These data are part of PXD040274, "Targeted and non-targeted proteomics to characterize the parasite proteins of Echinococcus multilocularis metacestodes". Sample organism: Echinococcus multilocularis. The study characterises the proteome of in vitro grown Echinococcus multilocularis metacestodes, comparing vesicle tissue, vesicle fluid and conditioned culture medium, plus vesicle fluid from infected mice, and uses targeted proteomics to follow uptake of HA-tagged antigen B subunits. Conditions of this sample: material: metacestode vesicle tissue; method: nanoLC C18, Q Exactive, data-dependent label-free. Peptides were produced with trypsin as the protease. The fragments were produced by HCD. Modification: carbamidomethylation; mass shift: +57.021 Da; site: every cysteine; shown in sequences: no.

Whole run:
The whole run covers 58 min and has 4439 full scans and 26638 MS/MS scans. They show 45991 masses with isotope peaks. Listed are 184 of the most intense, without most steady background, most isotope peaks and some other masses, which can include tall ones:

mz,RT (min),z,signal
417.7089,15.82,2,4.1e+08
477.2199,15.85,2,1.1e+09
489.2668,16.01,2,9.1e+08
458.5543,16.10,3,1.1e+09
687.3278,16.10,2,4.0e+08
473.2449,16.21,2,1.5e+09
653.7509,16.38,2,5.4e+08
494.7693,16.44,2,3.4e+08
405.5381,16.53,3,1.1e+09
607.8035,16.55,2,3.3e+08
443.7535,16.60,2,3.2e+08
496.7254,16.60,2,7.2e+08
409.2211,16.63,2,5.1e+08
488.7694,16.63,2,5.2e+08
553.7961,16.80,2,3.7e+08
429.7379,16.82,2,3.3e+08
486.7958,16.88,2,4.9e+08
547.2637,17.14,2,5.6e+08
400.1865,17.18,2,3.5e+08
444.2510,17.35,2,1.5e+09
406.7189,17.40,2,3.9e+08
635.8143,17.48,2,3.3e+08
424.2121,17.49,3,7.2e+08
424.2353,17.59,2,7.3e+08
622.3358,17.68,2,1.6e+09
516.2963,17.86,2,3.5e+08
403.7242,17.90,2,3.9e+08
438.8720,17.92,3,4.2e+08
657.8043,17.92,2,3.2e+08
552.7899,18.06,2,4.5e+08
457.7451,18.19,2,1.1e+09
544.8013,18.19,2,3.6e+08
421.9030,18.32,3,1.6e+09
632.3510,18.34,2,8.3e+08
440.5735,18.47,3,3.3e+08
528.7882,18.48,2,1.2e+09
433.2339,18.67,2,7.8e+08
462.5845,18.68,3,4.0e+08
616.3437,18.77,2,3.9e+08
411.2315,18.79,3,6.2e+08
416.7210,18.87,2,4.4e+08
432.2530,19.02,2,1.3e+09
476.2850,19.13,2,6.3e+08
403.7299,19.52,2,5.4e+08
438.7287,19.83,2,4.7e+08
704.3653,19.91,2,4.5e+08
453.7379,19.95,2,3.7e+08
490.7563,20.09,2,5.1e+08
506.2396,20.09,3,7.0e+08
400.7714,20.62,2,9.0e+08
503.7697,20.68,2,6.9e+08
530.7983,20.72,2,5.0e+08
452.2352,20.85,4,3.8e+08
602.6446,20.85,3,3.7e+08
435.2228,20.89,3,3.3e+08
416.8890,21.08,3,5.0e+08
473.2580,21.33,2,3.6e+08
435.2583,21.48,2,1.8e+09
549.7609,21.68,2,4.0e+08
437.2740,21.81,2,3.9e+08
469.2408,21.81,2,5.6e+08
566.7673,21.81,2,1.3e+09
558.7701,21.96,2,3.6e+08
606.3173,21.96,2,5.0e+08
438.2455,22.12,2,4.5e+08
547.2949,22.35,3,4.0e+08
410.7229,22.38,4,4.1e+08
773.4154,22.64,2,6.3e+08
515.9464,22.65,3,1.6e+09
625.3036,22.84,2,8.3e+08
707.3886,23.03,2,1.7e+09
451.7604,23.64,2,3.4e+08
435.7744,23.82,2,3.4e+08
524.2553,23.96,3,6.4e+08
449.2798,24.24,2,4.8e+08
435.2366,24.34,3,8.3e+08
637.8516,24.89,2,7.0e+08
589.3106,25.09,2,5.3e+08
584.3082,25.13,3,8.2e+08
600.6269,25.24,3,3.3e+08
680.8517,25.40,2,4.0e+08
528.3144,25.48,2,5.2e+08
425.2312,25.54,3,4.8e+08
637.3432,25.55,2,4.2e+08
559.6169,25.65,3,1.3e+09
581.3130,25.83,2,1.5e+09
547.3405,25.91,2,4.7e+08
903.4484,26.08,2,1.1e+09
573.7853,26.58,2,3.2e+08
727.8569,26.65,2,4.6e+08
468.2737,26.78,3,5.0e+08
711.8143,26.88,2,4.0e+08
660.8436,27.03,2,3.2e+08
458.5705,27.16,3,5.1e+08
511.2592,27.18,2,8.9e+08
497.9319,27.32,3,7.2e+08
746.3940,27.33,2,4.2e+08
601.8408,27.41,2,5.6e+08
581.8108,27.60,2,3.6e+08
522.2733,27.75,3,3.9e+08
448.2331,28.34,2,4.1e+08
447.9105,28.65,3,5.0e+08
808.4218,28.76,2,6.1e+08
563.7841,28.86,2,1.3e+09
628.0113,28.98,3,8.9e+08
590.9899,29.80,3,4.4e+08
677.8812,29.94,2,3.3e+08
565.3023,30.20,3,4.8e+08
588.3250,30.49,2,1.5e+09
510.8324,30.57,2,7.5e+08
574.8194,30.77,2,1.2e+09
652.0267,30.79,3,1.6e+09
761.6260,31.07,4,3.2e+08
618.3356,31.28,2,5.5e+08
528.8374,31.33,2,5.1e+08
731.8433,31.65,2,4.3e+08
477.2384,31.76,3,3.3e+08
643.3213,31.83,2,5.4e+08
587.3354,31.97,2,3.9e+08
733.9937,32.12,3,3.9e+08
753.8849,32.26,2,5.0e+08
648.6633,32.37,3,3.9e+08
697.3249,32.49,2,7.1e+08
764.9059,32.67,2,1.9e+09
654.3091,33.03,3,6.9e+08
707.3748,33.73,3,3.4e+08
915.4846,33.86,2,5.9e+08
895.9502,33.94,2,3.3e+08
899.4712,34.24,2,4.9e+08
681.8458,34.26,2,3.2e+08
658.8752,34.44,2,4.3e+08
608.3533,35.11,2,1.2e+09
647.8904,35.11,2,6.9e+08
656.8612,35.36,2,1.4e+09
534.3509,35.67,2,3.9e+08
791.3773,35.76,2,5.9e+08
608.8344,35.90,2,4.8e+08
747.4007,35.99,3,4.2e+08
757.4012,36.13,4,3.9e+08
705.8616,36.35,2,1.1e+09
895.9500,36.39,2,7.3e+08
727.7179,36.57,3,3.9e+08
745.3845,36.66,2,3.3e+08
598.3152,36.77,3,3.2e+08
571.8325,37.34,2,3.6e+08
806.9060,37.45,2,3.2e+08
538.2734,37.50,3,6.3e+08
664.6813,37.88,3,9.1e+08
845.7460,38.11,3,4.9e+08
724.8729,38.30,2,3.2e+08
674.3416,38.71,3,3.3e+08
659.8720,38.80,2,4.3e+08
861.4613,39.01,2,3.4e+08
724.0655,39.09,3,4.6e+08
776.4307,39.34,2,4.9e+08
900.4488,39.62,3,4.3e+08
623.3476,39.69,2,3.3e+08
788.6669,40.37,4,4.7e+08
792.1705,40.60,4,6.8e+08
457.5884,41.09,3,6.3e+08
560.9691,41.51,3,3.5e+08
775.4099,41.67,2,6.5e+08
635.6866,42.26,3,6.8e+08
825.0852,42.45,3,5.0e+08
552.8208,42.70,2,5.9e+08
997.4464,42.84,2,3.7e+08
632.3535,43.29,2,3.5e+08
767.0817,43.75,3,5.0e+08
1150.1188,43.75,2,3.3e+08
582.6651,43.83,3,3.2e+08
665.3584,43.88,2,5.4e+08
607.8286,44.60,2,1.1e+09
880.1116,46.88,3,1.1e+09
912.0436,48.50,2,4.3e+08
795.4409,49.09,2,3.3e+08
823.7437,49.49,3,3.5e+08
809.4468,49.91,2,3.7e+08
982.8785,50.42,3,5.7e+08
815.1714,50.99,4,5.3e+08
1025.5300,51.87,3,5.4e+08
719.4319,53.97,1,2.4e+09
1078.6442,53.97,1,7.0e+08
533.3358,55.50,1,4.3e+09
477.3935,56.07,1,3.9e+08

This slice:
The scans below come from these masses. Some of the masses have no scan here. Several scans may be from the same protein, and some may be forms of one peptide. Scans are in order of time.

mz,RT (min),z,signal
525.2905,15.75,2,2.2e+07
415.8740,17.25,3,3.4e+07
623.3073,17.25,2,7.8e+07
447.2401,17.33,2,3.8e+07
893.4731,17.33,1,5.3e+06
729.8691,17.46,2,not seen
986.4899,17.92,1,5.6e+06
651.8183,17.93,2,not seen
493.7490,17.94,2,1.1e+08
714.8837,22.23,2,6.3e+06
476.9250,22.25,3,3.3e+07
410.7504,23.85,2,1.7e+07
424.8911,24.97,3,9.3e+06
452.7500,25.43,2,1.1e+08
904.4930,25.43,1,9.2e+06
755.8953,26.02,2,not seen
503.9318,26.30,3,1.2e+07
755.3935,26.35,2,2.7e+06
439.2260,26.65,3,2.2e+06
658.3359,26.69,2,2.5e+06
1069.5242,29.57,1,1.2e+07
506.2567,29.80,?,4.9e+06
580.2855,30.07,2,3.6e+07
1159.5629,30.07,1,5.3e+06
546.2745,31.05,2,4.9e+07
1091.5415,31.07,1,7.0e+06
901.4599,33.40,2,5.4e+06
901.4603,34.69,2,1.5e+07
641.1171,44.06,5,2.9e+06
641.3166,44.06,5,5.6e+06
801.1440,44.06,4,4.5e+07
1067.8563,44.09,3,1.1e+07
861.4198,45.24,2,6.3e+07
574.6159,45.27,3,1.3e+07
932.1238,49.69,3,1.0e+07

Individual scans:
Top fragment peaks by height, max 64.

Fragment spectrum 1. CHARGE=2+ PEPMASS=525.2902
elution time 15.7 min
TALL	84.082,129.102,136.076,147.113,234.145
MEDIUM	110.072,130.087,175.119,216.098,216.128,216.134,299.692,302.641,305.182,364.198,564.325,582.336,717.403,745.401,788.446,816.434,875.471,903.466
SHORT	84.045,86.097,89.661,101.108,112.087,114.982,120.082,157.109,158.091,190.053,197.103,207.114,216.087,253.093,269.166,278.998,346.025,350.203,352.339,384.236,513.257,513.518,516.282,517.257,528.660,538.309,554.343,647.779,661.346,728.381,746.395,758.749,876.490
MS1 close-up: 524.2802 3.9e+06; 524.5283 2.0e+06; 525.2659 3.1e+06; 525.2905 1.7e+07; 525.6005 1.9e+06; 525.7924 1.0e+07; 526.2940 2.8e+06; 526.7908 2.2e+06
Peak annotations:
K-17 immonium	84.08
L/I immonium	86.10
K immonium	101.11
R-17 immonium	112.09
y1-18	129.10
y1-17	130.09
Y immonium	136.08
y1	147.11
b2-17	197.10
y2-18	216.13
y2	234.15
y3	305.18
b7-18^2+	364.20
b4	384.24
prec-18^2+	516.28
a6	554.34
b6-18	564.33
b6	582.34
a7	717.40
b7	745.40
a8	788.45
b8	816.43
a9	875.47
b9	903.47
Rank 1: RGIGPTYASK
Conf.: 99%
Other candidates: none
Protein: Adenylosuccinate synthetase (EmuJ_001056900, A0A068YL28)

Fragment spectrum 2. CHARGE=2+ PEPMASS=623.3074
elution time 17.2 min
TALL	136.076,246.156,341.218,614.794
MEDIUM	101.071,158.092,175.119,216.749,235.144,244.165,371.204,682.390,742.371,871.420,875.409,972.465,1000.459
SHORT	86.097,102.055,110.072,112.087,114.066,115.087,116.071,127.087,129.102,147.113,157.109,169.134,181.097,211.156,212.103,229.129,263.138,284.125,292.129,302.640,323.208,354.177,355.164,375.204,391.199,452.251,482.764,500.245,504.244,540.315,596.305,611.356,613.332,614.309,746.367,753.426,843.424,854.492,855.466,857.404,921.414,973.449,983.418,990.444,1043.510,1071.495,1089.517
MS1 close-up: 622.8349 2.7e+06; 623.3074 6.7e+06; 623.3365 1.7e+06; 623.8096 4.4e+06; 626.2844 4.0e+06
Peak annotations:
L/I immonium	86.10
E immonium	102.06
R-17 immonium	112.09
y1-18	157.11
y1-17	158.09
y1	175.12
y2-17	229.13
y2	246.16
b3-17	354.18
b3	371.20
y3	375.20
b4	500.25
y4	504.24
b5-17	596.31
b5	613.33
prec-18^2+	614.31
prec-17^2+	614.79
b6	742.37
y6	746.37
a7	843.42
y7-18	857.40
b7	871.42
y7	875.41
a8	972.47
b8-17	983.42
y8	990.44
b8	1000.46
b9	1071.50
y9	1089.52
Rank 1: RVDELEEEAR
Conf.: 99%
Other candidates: none
Protein: Adenylosuccinate synthetase (EmuJ_001056900, A0A068YL28)
Likely interfering peptide: VYQTAAAAQPPK [z=2] - y1 147.11, y2 244.17, b2 263.14, y3 341.22, b3 391.20, y5 540.32, y6 611.36, y7 682.39, y8 753.43

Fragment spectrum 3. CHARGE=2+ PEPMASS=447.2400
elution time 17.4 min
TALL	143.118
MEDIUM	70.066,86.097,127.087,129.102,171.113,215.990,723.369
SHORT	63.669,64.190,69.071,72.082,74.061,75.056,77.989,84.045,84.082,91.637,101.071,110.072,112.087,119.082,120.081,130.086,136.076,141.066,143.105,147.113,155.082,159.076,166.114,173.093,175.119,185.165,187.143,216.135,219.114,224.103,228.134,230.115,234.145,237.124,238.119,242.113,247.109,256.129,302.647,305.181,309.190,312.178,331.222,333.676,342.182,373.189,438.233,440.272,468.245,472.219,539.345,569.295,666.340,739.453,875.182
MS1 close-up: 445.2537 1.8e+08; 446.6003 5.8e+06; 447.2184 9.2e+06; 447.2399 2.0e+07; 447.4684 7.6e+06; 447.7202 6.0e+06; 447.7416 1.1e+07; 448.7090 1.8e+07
Against scan 1, the neutral mass is about 156.10 Da lighter. Recurring here: scan 1's y1, y2 and y3. Moved by the same mass: scan 1's b4 to 228.13 (b3 here).
Peak annotations:
P immonium	70.07
T immonium	74.06
K-17 immonium	84.08
L/I immonium	86.10
GP-28 internal	127.09
y1-18	129.10
y1-17	130.09
Y immonium	136.08
AS-18 internal	141.07
a2	143.12
y1	147.11
GP internal	155.08
AS internal	159.08
b2	171.11
y2-18	216.14
b3	228.13
y2	234.15
GPT-18 internal	238.12
GPT internal	256.13
y3	305.18
y6^2+	333.68
prec-18^2+	438.23
y4	468.25
y5	569.30
y6	666.34
y7	723.37
Rank 1: GIGPTYASK
Conf.: 99%
Other candidates: none
Protein: Adenylosuccinate synthetase (EmuJ_001056900, A0A068YL28)

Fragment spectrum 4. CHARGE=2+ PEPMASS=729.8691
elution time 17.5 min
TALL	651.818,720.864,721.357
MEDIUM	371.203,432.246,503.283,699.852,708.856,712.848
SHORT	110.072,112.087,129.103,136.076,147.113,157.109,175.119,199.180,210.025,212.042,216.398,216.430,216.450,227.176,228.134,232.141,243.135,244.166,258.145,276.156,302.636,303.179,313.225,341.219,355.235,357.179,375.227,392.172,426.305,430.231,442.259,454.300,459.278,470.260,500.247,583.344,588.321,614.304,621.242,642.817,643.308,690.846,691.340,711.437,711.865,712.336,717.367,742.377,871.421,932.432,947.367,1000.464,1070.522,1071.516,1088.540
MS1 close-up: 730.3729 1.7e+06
Against scan 2, the neutral mass is about 213.12 Da heavier. The peaks in common include scan 2's b3, b4, b6, b7, b8, b9 and y1. Shifted by that mass: scan 2's y2 to 459.28 (y4 here), y3 to 588.32 (y5 here), y4 to 717.37 (y6 here), y7 to 1088.54 (y9 here).
Peak annotations:
R-17 immonium	112.09
y1-18	157.11
y1	175.12
y2	232.14
EL internal	243.14
b3	371.20
y4-17	442.26
y4	459.28
b4	500.25
y5	588.32
b10^2+	614.30
b11^2+	642.82
y11-17^2+	643.31
y11^2+	651.82
y6	717.37
prec-18^2+	720.86
prec-17^2+	721.36
b6	742.38
b7	871.42
b8	1000.46
y9-18	1070.52
b9	1071.52
y9	1088.54
Rank 1: RVDELEEEARGR
Conf.: 99%
Other candidates: none
Protein: Adenylosuccinate synthetase (EmuJ_001056900, A0A068YL28)

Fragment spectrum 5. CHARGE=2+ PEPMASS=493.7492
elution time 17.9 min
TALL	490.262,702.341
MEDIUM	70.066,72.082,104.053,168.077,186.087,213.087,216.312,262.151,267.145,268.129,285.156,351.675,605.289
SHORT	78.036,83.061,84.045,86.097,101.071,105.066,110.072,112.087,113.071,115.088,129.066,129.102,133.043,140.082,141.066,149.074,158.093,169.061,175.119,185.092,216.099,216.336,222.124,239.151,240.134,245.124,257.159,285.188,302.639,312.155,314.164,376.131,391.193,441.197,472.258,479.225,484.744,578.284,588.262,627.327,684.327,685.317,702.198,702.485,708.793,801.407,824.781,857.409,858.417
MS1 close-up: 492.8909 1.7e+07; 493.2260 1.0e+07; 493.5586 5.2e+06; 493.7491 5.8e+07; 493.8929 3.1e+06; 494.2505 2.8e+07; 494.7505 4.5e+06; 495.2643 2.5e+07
Peak annotations:
P immonium	70.07
V immonium	72.08
E-18 immonium	84.05
a1	101.07
R-17 immonium	112.09
a2	158.09
b2-18	168.08
b2-17	169.06
y1	175.12
PD-28 internal	185.09
b2	186.09
PD internal	213.09
y2-17	245.12
a3	257.16
y2	262.15
b3-18	267.15
b3-17	268.13
b3	285.16
VPD internal	312.16
y6^2+	351.68
y3	391.19
PDVE internal	441.20
b5-18	479.23
prec-18^2+	484.74
y4	490.26
y5-17	588.26
y5	605.29
y6-18	684.33
y6-17	685.32
y6	702.34
y7	801.41
Rank 1: QGVPDVESR
Conf.: 99%
Other candidates: none
Protein: Adenylosuccinate synthetase (EmuJ_001056900, A0A068YL28)

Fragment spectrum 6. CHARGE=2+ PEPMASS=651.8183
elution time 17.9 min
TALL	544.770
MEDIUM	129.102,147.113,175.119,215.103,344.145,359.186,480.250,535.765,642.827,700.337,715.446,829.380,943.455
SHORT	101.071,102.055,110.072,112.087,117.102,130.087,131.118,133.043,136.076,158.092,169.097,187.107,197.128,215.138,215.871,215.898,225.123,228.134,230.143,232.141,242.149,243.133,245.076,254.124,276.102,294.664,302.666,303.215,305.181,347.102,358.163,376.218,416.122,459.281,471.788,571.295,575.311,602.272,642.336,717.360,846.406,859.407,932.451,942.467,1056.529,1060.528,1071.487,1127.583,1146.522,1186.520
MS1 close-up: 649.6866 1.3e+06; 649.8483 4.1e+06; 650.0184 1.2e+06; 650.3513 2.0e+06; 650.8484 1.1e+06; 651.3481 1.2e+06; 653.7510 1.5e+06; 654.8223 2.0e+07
Compared with scan 4, this peptide measures about 156.10 Da lighter. The peaks in common include that scan's y1, y2, y4 and y6. Shifted by that mass: scan 4's b3 to 215.10 (b2 here), b4 to 344.15 (b3 here).
Peak annotations:
E immonium	102.06
R-17 immonium	112.09
y1-17	158.09
y1	175.12
a2	187.11
b2	215.10
EL-28 internal	215.14
EL-18 internal	225.12
y2	232.14
EL internal	243.13
DE internal	245.08
y5^2+	294.66
b3	344.15
DEL internal	358.16
y6^2+	359.19
y4	459.28
y8^2+	480.25
y9-18^2+	535.77
y9^2+	544.77
y5-17	571.30
y6-17	700.34
y6	717.36
y7-17	829.38
y7	846.41
y8-17	942.47
b9	1071.49
Rank 1: VDELEEEARGR
Conf.: 99%
Other candidates: none
Protein: Adenylosuccinate synthetase (EmuJ_001056900, A0A068YL28)

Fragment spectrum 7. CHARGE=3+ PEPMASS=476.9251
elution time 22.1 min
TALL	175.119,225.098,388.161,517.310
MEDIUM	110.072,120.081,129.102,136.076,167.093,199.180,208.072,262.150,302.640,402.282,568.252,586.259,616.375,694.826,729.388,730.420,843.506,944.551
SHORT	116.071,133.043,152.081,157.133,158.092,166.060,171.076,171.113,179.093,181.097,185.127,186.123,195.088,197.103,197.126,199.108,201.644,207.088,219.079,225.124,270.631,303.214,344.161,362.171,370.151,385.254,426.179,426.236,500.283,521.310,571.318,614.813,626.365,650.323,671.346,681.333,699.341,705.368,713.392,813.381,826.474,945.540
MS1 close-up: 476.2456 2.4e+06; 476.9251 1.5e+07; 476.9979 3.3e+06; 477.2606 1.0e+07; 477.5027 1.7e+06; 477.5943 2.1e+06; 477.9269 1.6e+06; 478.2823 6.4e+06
Peak annotations:
H immonium	110.07
Y immonium	136.08
y1-17	158.09
PT-28 internal	171.11
y1	175.12
PT-18 internal	181.10
a2	197.10
PT internal	199.11
y3^2+	201.64
b2-18	207.09
b2	225.10
y2	303.21
YPT-18 internal	344.16
YPT internal	362.17
b3-18	370.15
y3-17	385.25
b3	388.16
y3	402.28
PTLN internal	426.24
y4-17	500.28
y4	517.31
y9^2+	521.31
b5-18	568.25
b5	586.26
y5	616.38
a6	671.35
b6-18	681.33
b6	699.34
y6-17	713.39
y6	730.42
b7	813.38
y7-17	826.47
y7	843.51
y8	944.55
Rank 1: SHYPTLNVDVKR
Conf.: 99%
Other candidates: none
Protein: Adenylosuccinate synthetase (EmuJ_001056900, A0A068YL28)

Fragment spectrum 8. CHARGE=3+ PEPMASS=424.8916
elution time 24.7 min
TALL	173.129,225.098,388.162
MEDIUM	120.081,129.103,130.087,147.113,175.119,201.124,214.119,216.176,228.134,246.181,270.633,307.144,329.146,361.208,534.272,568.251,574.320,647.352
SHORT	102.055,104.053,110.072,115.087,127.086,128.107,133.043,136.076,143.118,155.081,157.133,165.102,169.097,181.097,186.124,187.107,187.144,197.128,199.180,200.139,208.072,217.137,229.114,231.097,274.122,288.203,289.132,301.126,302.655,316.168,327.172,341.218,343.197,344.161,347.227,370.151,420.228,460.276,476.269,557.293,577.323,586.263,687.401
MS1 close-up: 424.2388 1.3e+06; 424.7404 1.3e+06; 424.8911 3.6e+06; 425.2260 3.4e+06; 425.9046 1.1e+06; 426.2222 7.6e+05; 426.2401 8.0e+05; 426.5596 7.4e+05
Relative to scan 7, the neutral mass is about 156.10 Da lighter. Shared peaks include that scan's b2, b3 and b5. Moved by the same mass: scan 7's y2 to 147.11 (y1 here), y3 to 246.18 (y2 here), y4 to 361.21 (y3 here), y5 to 460.28 (y4 here), y6 to 574.32 (y5 here).
Peak annotations:
H immonium	110.07
y1-18	129.10
y1-17	130.09
Y immonium	136.08
y1	147.11
b2	225.10
y2	246.18
NVD internal	329.15
y3-18	343.20
y3	361.21
b3-18	370.15
b3	388.16
y4	460.28
y5-17	557.29
b5-18	568.25
y5	574.32
b5	586.26
y6	687.40
Rank 1: SHYPTLNVDVK
Conf.: 99%
Other candidates: none
Protein: Adenylosuccinate synthetase (EmuJ_001056900, A0A068YL28)

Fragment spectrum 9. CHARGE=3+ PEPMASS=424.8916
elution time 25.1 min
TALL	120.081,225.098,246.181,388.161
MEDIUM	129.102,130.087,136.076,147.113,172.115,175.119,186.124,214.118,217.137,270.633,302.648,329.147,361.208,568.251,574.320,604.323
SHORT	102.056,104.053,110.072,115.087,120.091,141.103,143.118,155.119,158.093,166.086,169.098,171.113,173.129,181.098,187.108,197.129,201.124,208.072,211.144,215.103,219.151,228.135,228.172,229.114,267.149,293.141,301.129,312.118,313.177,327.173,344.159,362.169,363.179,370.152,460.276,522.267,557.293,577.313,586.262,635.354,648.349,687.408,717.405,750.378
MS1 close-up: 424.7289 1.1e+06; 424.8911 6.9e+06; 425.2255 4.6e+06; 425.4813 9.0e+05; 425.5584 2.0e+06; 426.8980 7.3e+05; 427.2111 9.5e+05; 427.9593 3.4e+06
Same precursor as scan 8 and at about the same time. Recurring here: scan 8's b3, b5, y1, y2, y3, y4, y5 and y6.
Peak annotations:
H immonium	110.07
y1-18	129.10
y1-17	130.09
Y immonium	136.08
y1	147.11
NV-28 internal	186.12
VD-28 internal	187.11
NV internal	214.12
VD internal	215.10
b2	225.10
LN internal	228.14
y2-18	228.17
y2	246.18
HY internal	301.13
NVD internal	329.15
YPT-18 internal	344.16
y3	361.21
YPT internal	362.17
b3-18	370.15
b3	388.16
y4	460.28
y5-17	557.29
b5-18	568.25
y5	574.32
b5	586.26
y6	687.41
Rank 1: SHYPTLNVDVK
Conf.: 99%
Other candidates: none
Protein: Adenylosuccinate synthetase (EmuJ_001056900, A0A068YL28)

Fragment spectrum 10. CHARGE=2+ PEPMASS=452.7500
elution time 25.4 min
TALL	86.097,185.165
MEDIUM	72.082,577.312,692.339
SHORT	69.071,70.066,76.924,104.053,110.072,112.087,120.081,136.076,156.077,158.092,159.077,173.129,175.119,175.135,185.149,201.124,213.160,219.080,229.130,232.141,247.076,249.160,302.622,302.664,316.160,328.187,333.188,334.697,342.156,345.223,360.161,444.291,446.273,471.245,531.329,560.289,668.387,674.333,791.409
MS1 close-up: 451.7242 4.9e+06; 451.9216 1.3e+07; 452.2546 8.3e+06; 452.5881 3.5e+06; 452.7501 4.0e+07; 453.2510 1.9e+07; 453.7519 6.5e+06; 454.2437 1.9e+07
Peak annotations:
V immonium	72.08
L/I immonium	86.10
M immonium	104.05
R-17 immonium	112.09
y1-17	158.09
SA internal	159.08
LS-28 internal	173.13
y1	175.12
a2	185.17
LS internal	201.12
b2	213.16
DM-28 internal	219.08
y2-17	229.13
DM internal	247.08
y3-17	316.16
b3	328.19
y3	333.19
DML internal	360.16
y4	446.27
y5-17	560.29
y5	577.31
y6-18	674.33
y6	692.34
y7	791.41
Rank 1: IVDMLSAR
Conf.: 99%
Other candidates: none
Protein: Adenylosuccinate synthetase (EmuJ_001056900, A0A068YL28)

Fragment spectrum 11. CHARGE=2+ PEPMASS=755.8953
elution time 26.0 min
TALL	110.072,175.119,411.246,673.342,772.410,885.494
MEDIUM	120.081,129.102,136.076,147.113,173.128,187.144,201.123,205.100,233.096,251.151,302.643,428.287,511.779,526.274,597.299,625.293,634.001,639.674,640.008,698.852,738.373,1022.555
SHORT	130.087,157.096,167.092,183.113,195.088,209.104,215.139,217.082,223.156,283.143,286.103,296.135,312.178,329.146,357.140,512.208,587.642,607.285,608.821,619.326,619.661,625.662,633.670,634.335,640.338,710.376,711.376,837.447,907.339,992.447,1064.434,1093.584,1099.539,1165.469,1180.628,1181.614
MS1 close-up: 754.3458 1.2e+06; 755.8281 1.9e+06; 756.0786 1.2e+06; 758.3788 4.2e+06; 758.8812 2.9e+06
Peak annotations:
H immonium	110.07
F immonium	120.08
a2	173.13
y1	175.12
b2-18	183.11
b2	201.12
AH internal	209.10
SE internal	217.08
HL-28 internal	223.16
HL internal	251.15
SAH internal	296.14
y2	312.18
y3	411.25
y8^2+	511.78
y4	526.27
a6	597.30
b6-18	607.29
b6	625.29
y5	673.34
y12^2+	698.85
b7	738.37
y6	772.41
b8	837.45
y7	885.49
y8	1022.56
y9	1093.58
b10	1099.54
y10	1180.63
Rank 1: ISESAHLVFDVHR via the M+1 peak
Conf.: 99%
Other candidates: none
Protein: Adenylosuccinate synthetase (EmuJ_001056900, A0A068YL28)

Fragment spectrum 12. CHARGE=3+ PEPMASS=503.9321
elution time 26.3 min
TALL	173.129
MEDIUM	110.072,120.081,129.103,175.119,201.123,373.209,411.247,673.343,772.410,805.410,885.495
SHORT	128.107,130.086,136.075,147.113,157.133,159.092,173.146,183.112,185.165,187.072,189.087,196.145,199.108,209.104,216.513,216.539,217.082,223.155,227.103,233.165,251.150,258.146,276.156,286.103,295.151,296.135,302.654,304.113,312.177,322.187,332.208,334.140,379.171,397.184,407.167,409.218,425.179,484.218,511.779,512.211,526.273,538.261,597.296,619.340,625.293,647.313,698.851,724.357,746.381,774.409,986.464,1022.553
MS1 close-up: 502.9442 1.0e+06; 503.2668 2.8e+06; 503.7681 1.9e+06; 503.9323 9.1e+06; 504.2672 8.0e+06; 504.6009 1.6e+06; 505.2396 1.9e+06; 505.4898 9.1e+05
Peak annotations:
H immonium	110.07
F immonium	120.08
a2	173.13
y1	175.12
b2-18	183.11
SE-28 internal	189.09
b2	201.12
AH internal	209.10
SE internal	217.08
HL-28 internal	223.16
HL internal	251.15
SES-18 internal	286.10
y2-17	295.15
SAH internal	296.14
SES internal	304.11
y2	312.18
AHL internal	322.19
SAHL internal	409.22
y3	411.25
ESAH internal	425.18
y8^2+	511.78
y4	526.27
a6	597.30
b6	625.29
y5	673.34
y12^2+	698.85
y6	772.41
y7	885.50
y8	1022.55
Rank 1: ISESAHLVFDVHR
Conf.: 99%
Other candidates: none
Protein: Adenylosuccinate synthetase (EmuJ_001056900, A0A068YL28)

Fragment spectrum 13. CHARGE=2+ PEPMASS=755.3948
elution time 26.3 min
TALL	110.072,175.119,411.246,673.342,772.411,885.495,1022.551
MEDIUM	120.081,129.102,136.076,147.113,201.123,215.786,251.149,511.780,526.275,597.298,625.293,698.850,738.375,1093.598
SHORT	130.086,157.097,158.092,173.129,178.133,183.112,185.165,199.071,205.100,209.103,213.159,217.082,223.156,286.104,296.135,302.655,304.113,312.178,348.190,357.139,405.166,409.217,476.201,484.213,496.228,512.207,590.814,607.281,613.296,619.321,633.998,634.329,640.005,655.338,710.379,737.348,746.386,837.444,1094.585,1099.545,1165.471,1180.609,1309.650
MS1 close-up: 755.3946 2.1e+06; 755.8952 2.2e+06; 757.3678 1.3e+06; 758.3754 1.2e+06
The same neutral mass as scan 12, at another charge and at about the same time. Shared peaks include scan 12's y3, y4, y5, y6, y7, y8, y8^2+ and y12^2+.
Peak annotations:
H immonium	110.07
F immonium	120.08
y1-17	158.09
a2	173.13
y1	175.12
b2-18	183.11
LV-28 internal	185.17
SE-18 internal	199.07
b2	201.12
AH internal	209.10
LV internal	213.16
SE internal	217.08
HL-28 internal	223.16
HL internal	251.15
SES-18 internal	286.10
SAH internal	296.14
SES internal	304.11
y2	312.18
SAHL internal	409.22
y3	411.25
y8^2+	511.78
y4	526.28
y10^2+	590.81
a6	597.30
b6-18	607.28
b6	625.29
y11^2+	655.34
y5	673.34
y12^2+	698.85
a7	710.38
b7	738.38
prec-18^2+	746.39
y6	772.41
b8	837.44
y7	885.50
y8	1022.55
y9	1093.60
b10	1099.55
Rank 1: ISESAHLVFDVHR
Conf.: 99%
Other candidates: none
Protein: Adenylosuccinate synthetase (EmuJ_001056900, A0A068YL28)

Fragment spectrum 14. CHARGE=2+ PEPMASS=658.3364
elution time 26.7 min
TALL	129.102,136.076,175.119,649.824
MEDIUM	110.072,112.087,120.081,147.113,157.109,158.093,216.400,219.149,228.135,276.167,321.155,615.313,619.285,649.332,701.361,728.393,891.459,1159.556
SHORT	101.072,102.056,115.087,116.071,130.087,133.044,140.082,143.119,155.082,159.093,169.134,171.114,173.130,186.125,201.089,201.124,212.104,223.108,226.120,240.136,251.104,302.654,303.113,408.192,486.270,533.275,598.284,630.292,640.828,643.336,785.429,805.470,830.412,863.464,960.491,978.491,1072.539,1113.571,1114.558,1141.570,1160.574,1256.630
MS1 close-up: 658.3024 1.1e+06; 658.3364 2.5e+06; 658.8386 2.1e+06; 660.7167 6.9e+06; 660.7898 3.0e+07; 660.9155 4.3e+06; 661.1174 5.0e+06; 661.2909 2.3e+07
Peak annotations:
E immonium	102.06
R-17 immonium	112.09
Y immonium	136.08
y1-18	157.11
y1-17	158.09
SL-28 internal	173.13
y1	175.12
SL internal	201.12
YS-28 internal	223.11
YS internal	251.10
y2-17	321.16
y3-17	408.19
b4	486.27
b5-17	598.28
b5	615.31
prec-18^2+	649.33
prec-17^2+	649.82
y5	701.36
b6	728.39
y6	830.41
a7	863.46
b7	891.46
b8-18	960.49
b8	978.49
y8	1072.54
b9	1141.57
y9	1159.56
Rank 1: RSLEELYSYR
Conf.: 99%
Other candidates: none
Protein: Adenylosuccinate synthetase (EmuJ_001056900, A0A068YL28)

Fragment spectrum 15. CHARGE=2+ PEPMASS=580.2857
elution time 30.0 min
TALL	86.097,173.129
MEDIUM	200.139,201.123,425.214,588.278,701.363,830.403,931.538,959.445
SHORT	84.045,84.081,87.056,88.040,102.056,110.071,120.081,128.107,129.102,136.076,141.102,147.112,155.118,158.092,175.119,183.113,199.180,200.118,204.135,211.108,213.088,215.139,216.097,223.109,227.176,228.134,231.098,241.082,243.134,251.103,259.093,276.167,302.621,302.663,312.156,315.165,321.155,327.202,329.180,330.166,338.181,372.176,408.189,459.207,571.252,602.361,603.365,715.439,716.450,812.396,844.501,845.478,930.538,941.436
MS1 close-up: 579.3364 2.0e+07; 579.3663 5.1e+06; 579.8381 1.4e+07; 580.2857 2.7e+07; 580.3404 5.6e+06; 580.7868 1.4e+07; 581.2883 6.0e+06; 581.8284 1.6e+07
Against scan 14, the neutral mass is about 156.10 Da lighter. Shared peaks include scan 14's y1, y5 and y6. Moved by the same mass: that scan's b4 to 330.17 (b3 here), b5 to 459.21 (b4 here).
Peak annotations:
E-18 immonium	84.05
L/I immonium	86.10
E immonium	102.06
Y immonium	136.08
y1-17	158.09
a2	173.13
y1	175.12
b2-18	183.11
b2	201.12
LE-28 internal	215.14
YS-28 internal	223.11
EE-28 internal	231.10
EE-18 internal	241.08
LE internal	243.13
YS internal	251.10
EE internal	259.09
b3-18	312.16
y2-17	321.16
b3	330.17
y2	338.18
LEE internal	372.18
y3-17	408.19
y3	425.21
b4	459.21
y4-17	571.25
y4	588.28
y5	701.36
y6-18	812.40
y6	830.40
y7-18	941.44
y7	959.45
Rank 1: SLEELYSYR
Conf.: 99%
Other candidates: none
Protein: Adenylosuccinate synthetase (EmuJ_001056900, A0A068YL28)

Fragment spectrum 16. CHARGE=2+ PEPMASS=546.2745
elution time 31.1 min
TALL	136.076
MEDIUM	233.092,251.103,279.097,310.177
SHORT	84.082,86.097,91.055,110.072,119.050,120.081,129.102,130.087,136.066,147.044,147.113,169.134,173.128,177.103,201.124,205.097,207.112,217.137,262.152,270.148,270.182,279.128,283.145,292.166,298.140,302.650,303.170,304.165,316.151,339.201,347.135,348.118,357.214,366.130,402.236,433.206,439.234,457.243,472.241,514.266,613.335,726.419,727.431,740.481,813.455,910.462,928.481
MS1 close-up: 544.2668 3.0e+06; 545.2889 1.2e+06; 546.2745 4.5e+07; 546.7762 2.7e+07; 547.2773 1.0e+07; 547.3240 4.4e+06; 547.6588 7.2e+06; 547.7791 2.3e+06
Peak annotations:
K-17 immonium	84.08
L/I immonium	86.10
F immonium	120.08
y1-18	129.10
y1-17	130.09
Y immonium	136.08
y1	147.11
SL-28 internal	173.13
GF-28 internal	177.10
SL internal	201.12
GF internal	205.10
a2	251.10
LVG internal	270.18
b2	279.10
y2-18	292.17
DSL-18 internal	298.14
VGF internal	304.17
y2	310.18
DSL internal	316.15
b3-18	348.12
SLVG internal	357.21
b3	366.13
y3-18	439.23
y3	457.24
y4	514.27
y5	613.34
y6	726.42
y7	813.46
y8-18	910.46
y8	928.48
Rank 1: YDSLVGFYK
Conf.: 99%
Other candidates: none
Protein: Adenylosuccinate synthetase (EmuJ_001056900, A0A068YL28)

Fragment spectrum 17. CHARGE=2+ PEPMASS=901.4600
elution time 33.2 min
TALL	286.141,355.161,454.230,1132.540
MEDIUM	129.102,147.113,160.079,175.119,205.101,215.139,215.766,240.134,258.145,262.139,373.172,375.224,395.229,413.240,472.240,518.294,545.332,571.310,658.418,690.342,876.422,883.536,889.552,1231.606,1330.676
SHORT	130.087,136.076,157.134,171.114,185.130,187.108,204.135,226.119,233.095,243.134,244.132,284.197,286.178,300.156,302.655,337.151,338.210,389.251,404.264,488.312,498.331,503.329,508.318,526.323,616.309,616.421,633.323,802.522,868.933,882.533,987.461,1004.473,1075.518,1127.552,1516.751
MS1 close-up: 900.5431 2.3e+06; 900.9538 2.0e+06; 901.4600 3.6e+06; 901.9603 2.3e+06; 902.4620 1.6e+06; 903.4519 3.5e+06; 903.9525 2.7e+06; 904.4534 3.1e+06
Peak annotations:
y1-18	129.10
y1-17	130.09
y1	147.11
y2-17	187.11
y2	204.14
GVS-18 internal	226.12
GVS internal	244.13
a3	258.15
b3	286.14
VSV internal	286.18
b4-18	355.16
b4	373.17
y4	389.25
b5-18	454.23
b5	472.24
y5	518.29
b6	571.31
y12^2+	616.31
y6	633.32
y7	690.34
y8	876.42
y9-17	987.46
y9	1004.47
y10	1075.52
y11	1132.54
y12	1231.61
y13	1330.68
Rank 1: (ac)-SGVSVVVGAQWGDEGKGK
Conf.: 99%
Other candidates: none
Protein: Adenylosuccinate synthetase (EmuJ_001056900, A0A068YL28)

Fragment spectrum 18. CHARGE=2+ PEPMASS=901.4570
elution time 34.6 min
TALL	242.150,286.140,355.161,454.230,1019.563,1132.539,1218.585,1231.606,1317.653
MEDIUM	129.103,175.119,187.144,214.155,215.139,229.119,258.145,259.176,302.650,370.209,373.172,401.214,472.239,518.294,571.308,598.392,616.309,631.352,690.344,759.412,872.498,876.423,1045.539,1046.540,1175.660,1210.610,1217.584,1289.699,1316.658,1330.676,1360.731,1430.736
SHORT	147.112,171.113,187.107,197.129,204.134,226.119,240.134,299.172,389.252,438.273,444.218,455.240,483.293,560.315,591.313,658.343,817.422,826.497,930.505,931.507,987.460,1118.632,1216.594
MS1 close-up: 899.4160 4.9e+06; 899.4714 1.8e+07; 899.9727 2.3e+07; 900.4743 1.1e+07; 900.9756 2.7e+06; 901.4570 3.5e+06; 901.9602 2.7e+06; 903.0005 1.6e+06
The same precursor as scan 17. The peaks in common include scan 17's y4, y5, y7, y8, y11, y12, y12^2+ and y13.
Peak annotations:
y1-18	129.10
y1	147.11
y2-17	187.11
y2	204.13
a3	258.15
b3	286.14
b4-18	355.16
b4	373.17
y4	389.25
b5-18	454.23
b5	472.24
y5	518.29
b6	571.31
y12^2+	616.31
y7	690.34
y8	876.42
y9-17	987.46
y11	1132.54
y12	1231.61
y13	1330.68
Rank 1: (ac)-SGVSVVVGAQWGDEGKGK
Conf.: 99%
Other candidates: none
Protein: Adenylosuccinate synthetase (EmuJ_001056900, A0A068YL28)
Likely interfering peptide: TLVEANGVFIQAGSQIR [z=2] - y1 175.12, b2 215.14, y5 560.32, y6 631.35, y7 759.41, y8 872.50, y9 1019.56, y10 1118.63, y11 1175.66, y12 1289.70, y13 1360.73

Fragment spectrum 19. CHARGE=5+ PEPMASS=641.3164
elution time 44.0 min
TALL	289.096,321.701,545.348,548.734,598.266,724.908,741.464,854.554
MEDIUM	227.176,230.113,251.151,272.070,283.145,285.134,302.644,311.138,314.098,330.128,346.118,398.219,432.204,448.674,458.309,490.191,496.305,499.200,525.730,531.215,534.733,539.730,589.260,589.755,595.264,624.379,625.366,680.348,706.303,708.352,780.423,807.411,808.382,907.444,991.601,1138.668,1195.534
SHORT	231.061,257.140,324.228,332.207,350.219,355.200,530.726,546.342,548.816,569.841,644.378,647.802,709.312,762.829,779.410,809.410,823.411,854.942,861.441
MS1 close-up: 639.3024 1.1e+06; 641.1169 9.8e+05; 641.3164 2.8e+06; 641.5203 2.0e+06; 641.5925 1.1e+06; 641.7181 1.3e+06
Peak annotations:
II internal	227.18
TQ internal	230.11
DD internal	231.06
HL internal	251.15
FH-28 internal	257.14
b2-17	272.07
YF-28 internal	283.15
FH internal	285.13
b2	289.10
YF internal	311.14
y6^2+	321.70
VDD internal	330.13
b3	346.12
HLV internal	350.22
PSGI internal	355.20
FHL internal	398.22
FFH internal	432.20
b9^2+	448.67
y4	458.31
b10-18^2+	490.19
y9^2+	496.31
b10^2+	499.20
b11-18^2+	539.73
b11^2+	548.73
y10^2+	569.84
b12-18^2+	589.26
b12-17^2+	589.76
YFFH internal	595.26
b12^2+	598.27
y6-18	624.38
y6-17	625.37
b13^2+	647.80
y12^2+	724.91
y7	741.46
b15^2+	762.83
y13-17^2+	780.42
y8	854.55
y9	991.60
y10	1138.67
b12	1195.53
Rank 1: CQGGNNAGHTVVVDDTQYFFHLVPSGIIR via the M+1 peak
Conf.: 95%
Other candidates: none
Protein: Adenylosuccinate synthetase (EmuJ_001056900, A0A068YL28)

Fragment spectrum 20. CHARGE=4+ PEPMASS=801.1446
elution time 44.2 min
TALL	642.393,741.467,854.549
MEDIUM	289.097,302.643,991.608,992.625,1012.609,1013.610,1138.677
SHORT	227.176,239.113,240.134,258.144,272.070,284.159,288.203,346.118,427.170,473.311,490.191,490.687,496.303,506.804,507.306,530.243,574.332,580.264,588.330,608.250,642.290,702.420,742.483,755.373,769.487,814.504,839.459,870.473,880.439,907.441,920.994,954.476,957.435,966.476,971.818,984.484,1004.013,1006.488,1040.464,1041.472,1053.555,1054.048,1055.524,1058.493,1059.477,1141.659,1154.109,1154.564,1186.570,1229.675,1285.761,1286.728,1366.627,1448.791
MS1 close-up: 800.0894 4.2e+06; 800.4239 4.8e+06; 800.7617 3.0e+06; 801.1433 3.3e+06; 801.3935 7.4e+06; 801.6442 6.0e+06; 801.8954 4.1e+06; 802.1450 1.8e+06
Peak annotations:
II internal	227.18
HT internal	239.11
SGI-18 internal	240.13
SGI internal	258.14
b2-17	272.07
VPS internal	284.16
y2	288.20
b2	289.10
b3	346.12
b10-18^2+	490.19
b10-17^2+	490.69
y9^2+	496.30
y6	642.39
y7	741.47
y14^2+	839.46
y8	854.55
y16^2+	954.48
y27^3+	971.82
y9	991.61
y17^2+	1004.01
y18^2+	1053.56
y18^2+ isotope	1054.05
y10	1138.68
y11	1285.76
y12	1448.79
Rank 1: CQGGNNAGHTVVVDDTQYFFHLVPSGIIR
Conf.: 99%
Other candidates: none
Protein: Adenylosuccinate synthetase (EmuJ_001056900, A0A068YL28)
Likely interfering peptide: LEHDFVTDTLSGAPTLLDLNVK [z=3] - y4 473.31, b5 642.29, y7 814.50, b8 957.44, y9 1012.61

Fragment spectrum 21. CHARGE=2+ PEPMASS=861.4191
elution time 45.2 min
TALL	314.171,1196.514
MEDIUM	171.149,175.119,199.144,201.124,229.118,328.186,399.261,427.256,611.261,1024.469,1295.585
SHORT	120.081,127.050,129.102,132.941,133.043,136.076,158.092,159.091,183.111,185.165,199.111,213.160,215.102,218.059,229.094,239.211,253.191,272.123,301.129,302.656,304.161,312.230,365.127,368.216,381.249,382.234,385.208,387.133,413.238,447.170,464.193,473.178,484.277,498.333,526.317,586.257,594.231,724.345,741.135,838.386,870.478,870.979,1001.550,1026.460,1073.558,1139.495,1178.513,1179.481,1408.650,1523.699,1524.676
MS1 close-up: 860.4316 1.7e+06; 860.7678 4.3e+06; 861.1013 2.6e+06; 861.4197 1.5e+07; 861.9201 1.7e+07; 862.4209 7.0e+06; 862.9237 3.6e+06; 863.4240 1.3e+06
Peak annotations:
F immonium	120.08
C(cam) immonium	133.04
y1-17	158.09
W immonium	159.09
a2	171.15
y1	175.12
LV-28 internal	185.17
b2	199.14
DL-28 internal	201.12
LV internal	213.16
VD internal	215.10
DL internal	229.12
VGD internal	272.12
WN internal	301.13
y2	304.16
b3	314.17
VDL internal	328.19
DLVG internal	385.21
a4	399.26
b4	427.26
y3-17	447.17
y3	464.19
GDWN internal	473.18
y4-17	594.23
y4	611.26
y5	724.35
y6	838.39
y7	1024.47
y8	1139.50
y9-18	1178.51
y9-17	1179.48
y9	1196.51
y10	1295.59
y12	1523.70
Rank 1: VVDLVGDWNIFCER
Conf.: 99%
Other candidates: none
Protein: Adenylosuccinate synthetase (EmuJ_001056900, A0A068YL28)

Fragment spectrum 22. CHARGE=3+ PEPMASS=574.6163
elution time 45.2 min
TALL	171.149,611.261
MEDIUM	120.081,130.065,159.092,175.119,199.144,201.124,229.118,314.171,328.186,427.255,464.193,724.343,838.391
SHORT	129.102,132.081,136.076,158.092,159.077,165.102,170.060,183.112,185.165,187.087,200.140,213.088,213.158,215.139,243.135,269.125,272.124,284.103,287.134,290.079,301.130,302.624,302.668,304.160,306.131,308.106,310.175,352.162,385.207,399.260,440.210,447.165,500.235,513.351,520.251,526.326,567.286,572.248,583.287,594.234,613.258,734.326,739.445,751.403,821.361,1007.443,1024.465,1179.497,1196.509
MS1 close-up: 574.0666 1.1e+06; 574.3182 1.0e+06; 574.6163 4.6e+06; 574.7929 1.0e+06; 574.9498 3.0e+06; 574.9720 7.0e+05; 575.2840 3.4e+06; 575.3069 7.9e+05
Same neutral mass as scan 21, at another charge and at about the same time. Recurring here: that scan's y1, y2, y3, y4, y5, y6, y7 and y9.
Peak annotations:
F immonium	120.08
y1-17	158.09
W immonium	159.09
a2	171.15
y1	175.12
LV-28 internal	185.17
b2	199.14
DL-28 internal	201.12
LV internal	213.16
DL internal	229.12
VGD internal	272.12
y2-17	287.13
CE internal	290.08
WN internal	301.13
y2	304.16
y4^2+	306.13
FC internal	308.11
b3	314.17
VDL internal	328.19
DLVG internal	385.21
a4	399.26
b4	427.26
y3-17	447.17
y3	464.19
b5	526.33
y4-17	594.23
y4	611.26
y5	724.34
y6-17	821.36
y6	838.39
y7-17	1007.44
y7	1024.47
y9-17	1179.50
y9	1196.51
Rank 1: VVDLVGDWNIFCER
Conf.: 99%
Other candidates: none
Protein: Adenylosuccinate synthetase (EmuJ_001056900, A0A068YL28)

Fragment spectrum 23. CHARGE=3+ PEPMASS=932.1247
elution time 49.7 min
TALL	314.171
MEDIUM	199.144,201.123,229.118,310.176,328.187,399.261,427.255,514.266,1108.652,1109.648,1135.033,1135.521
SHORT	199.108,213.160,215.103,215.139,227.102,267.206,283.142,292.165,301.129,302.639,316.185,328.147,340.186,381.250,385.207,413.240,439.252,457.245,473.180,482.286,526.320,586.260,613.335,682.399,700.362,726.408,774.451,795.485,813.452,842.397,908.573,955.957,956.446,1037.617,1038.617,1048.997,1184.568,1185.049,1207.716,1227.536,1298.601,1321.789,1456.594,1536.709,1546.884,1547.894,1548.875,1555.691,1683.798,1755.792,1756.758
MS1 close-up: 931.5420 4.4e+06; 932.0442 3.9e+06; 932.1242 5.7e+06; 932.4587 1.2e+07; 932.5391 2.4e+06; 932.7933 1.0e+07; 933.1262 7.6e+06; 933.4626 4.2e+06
Relative to scan 22, the neutral mass is about 1072.53 Da heavier. Shared peaks include that scan's b2, b3, b4 and b5. Moved by the same mass, divided by the ion's charge: that scan's y3 to 1536.71 (y12 here), y4 to 1683.80 (y13 here), y4^2+ to 842.40 (y13^2+ here).
Peak annotations:
b2	199.14
SL internal	201.12
LV internal	213.16
VD internal	215.10
DL internal	229.12
y2-18	292.17
WN internal	301.13
y2	310.18
b3	314.17
VDL internal	328.19
DLVG internal	385.21
a4	399.26
b4	427.26
y3	457.25
GDWN internal	473.18
y4	514.27
b5	526.32
y5	613.34
y7	813.45
y13^2+	842.40
y15^2+	955.96
y16^2+	1049.00
y18^2+	1135.03
y19^2+	1184.57
y21^2+	1298.60
y12	1536.71
y13	1683.80
Rank 1: VVDLVGDWNIFCERYDSLVGFYK
Conf.: 99%
Other candidates: none
Protein: Adenylosuccinate synthetase (EmuJ_001056900, A0A068YL28)

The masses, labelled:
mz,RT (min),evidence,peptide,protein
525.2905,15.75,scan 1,RGIGPTYASK,Adenylosuccinate synthetase (A0A068YL28)
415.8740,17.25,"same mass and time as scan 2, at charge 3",RVDELEEEAR,Adenylosuccinate synthetase (A0A068YL28)
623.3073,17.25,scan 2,RVDELEEEAR,Adenylosuccinate synthetase (A0A068YL28)
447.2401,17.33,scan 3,GIGPTYASK,Adenylosuccinate synthetase (A0A068YL28)
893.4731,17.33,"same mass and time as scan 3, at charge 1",GIGPTYASK,Adenylosuccinate synthetase (A0A068YL28)
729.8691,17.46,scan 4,RVDELEEEARGR,Adenylosuccinate synthetase (A0A068YL28)
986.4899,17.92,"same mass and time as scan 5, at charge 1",QGVPDVESR,Adenylosuccinate synthetase (A0A068YL28)
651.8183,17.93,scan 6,VDELEEEARGR,Adenylosuccinate synthetase (A0A068YL28)
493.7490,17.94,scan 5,QGVPDVESR,Adenylosuccinate synthetase (A0A068YL28)
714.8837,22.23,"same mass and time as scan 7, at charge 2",SHYPTLNVDVKR,Adenylosuccinate synthetase (A0A068YL28)
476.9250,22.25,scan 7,SHYPTLNVDVKR,Adenylosuccinate synthetase (A0A068YL28)
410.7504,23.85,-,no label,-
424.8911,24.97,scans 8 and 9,SHYPTLNVDVK,Adenylosuccinate synthetase (A0A068YL28)
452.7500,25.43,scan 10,IVDMLSAR,Adenylosuccinate synthetase (A0A068YL28)
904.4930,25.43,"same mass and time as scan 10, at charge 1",IVDMLSAR,Adenylosuccinate synthetase (A0A068YL28)
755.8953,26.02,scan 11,ISESAHLVFDVHR via the M+1 peak,Adenylosuccinate synthetase (A0A068YL28)
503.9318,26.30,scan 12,ISESAHLVFDVHR,Adenylosuccinate synthetase (A0A068YL28)
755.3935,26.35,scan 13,ISESAHLVFDVHR,Adenylosuccinate synthetase (A0A068YL28)
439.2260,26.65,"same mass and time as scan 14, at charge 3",RSLEELYSYR,Adenylosuccinate synthetase (A0A068YL28)
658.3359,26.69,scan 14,RSLEELYSYR,Adenylosuccinate synthetase (A0A068YL28)
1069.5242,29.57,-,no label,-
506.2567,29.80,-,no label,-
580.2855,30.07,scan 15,SLEELYSYR,Adenylosuccinate synthetase (A0A068YL28)
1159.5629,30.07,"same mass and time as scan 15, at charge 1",SLEELYSYR,Adenylosuccinate synthetase (A0A068YL28)
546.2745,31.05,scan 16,YDSLVGFYK,Adenylosuccinate synthetase (A0A068YL28)
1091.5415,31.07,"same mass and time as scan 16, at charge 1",YDSLVGFYK,Adenylosuccinate synthetase (A0A068YL28)
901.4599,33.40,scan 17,(ac)-SGVSVVVGAQWGDEGKGK,Adenylosuccinate synthetase (A0A068YL28)
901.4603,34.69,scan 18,(ac)-SGVSVVVGAQWGDEGKGK,Adenylosuccinate synthetase (A0A068YL28)
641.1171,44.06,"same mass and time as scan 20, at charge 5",CQGGNNAGHTVVVDDTQYFFHLVPSGIIR,Adenylosuccinate synthetase (A0A068YL28)
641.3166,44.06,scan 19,CQGGNNAGHTVVVDDTQYFFHLVPSGIIR via the M+1 peak,Adenylosuccinate synthetase (A0A068YL28)
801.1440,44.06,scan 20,CQGGNNAGHTVVVDDTQYFFHLVPSGIIR,Adenylosuccinate synthetase (A0A068YL28)
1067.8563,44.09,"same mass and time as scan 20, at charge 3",CQGGNNAGHTVVVDDTQYFFHLVPSGIIR,Adenylosuccinate synthetase (A0A068YL28)
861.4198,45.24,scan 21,VVDLVGDWNIFCER,Adenylosuccinate synthetase (A0A068YL28)
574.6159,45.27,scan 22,VVDLVGDWNIFCER,Adenylosuccinate synthetase (A0A068YL28)
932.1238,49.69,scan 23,VVDLVGDWNIFCERYDSLVGFYK,Adenylosuccinate synthetase (A0A068YL28)

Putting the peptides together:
- Scans 1, 2, 3, 4, 5, 6, 7, 8, 9, 10, 11, 12, 13, 14, 15, 16, 17, 18, 19, 20, 21, 22 and 23: 17 peptides of Adenylosuccinate synthetase (EmuJ_001056900, A0A068YL28). These scans cover residues 2-27, 34-62, 81-89, 92-116, 124-133 and 141-184 of its 443 residues.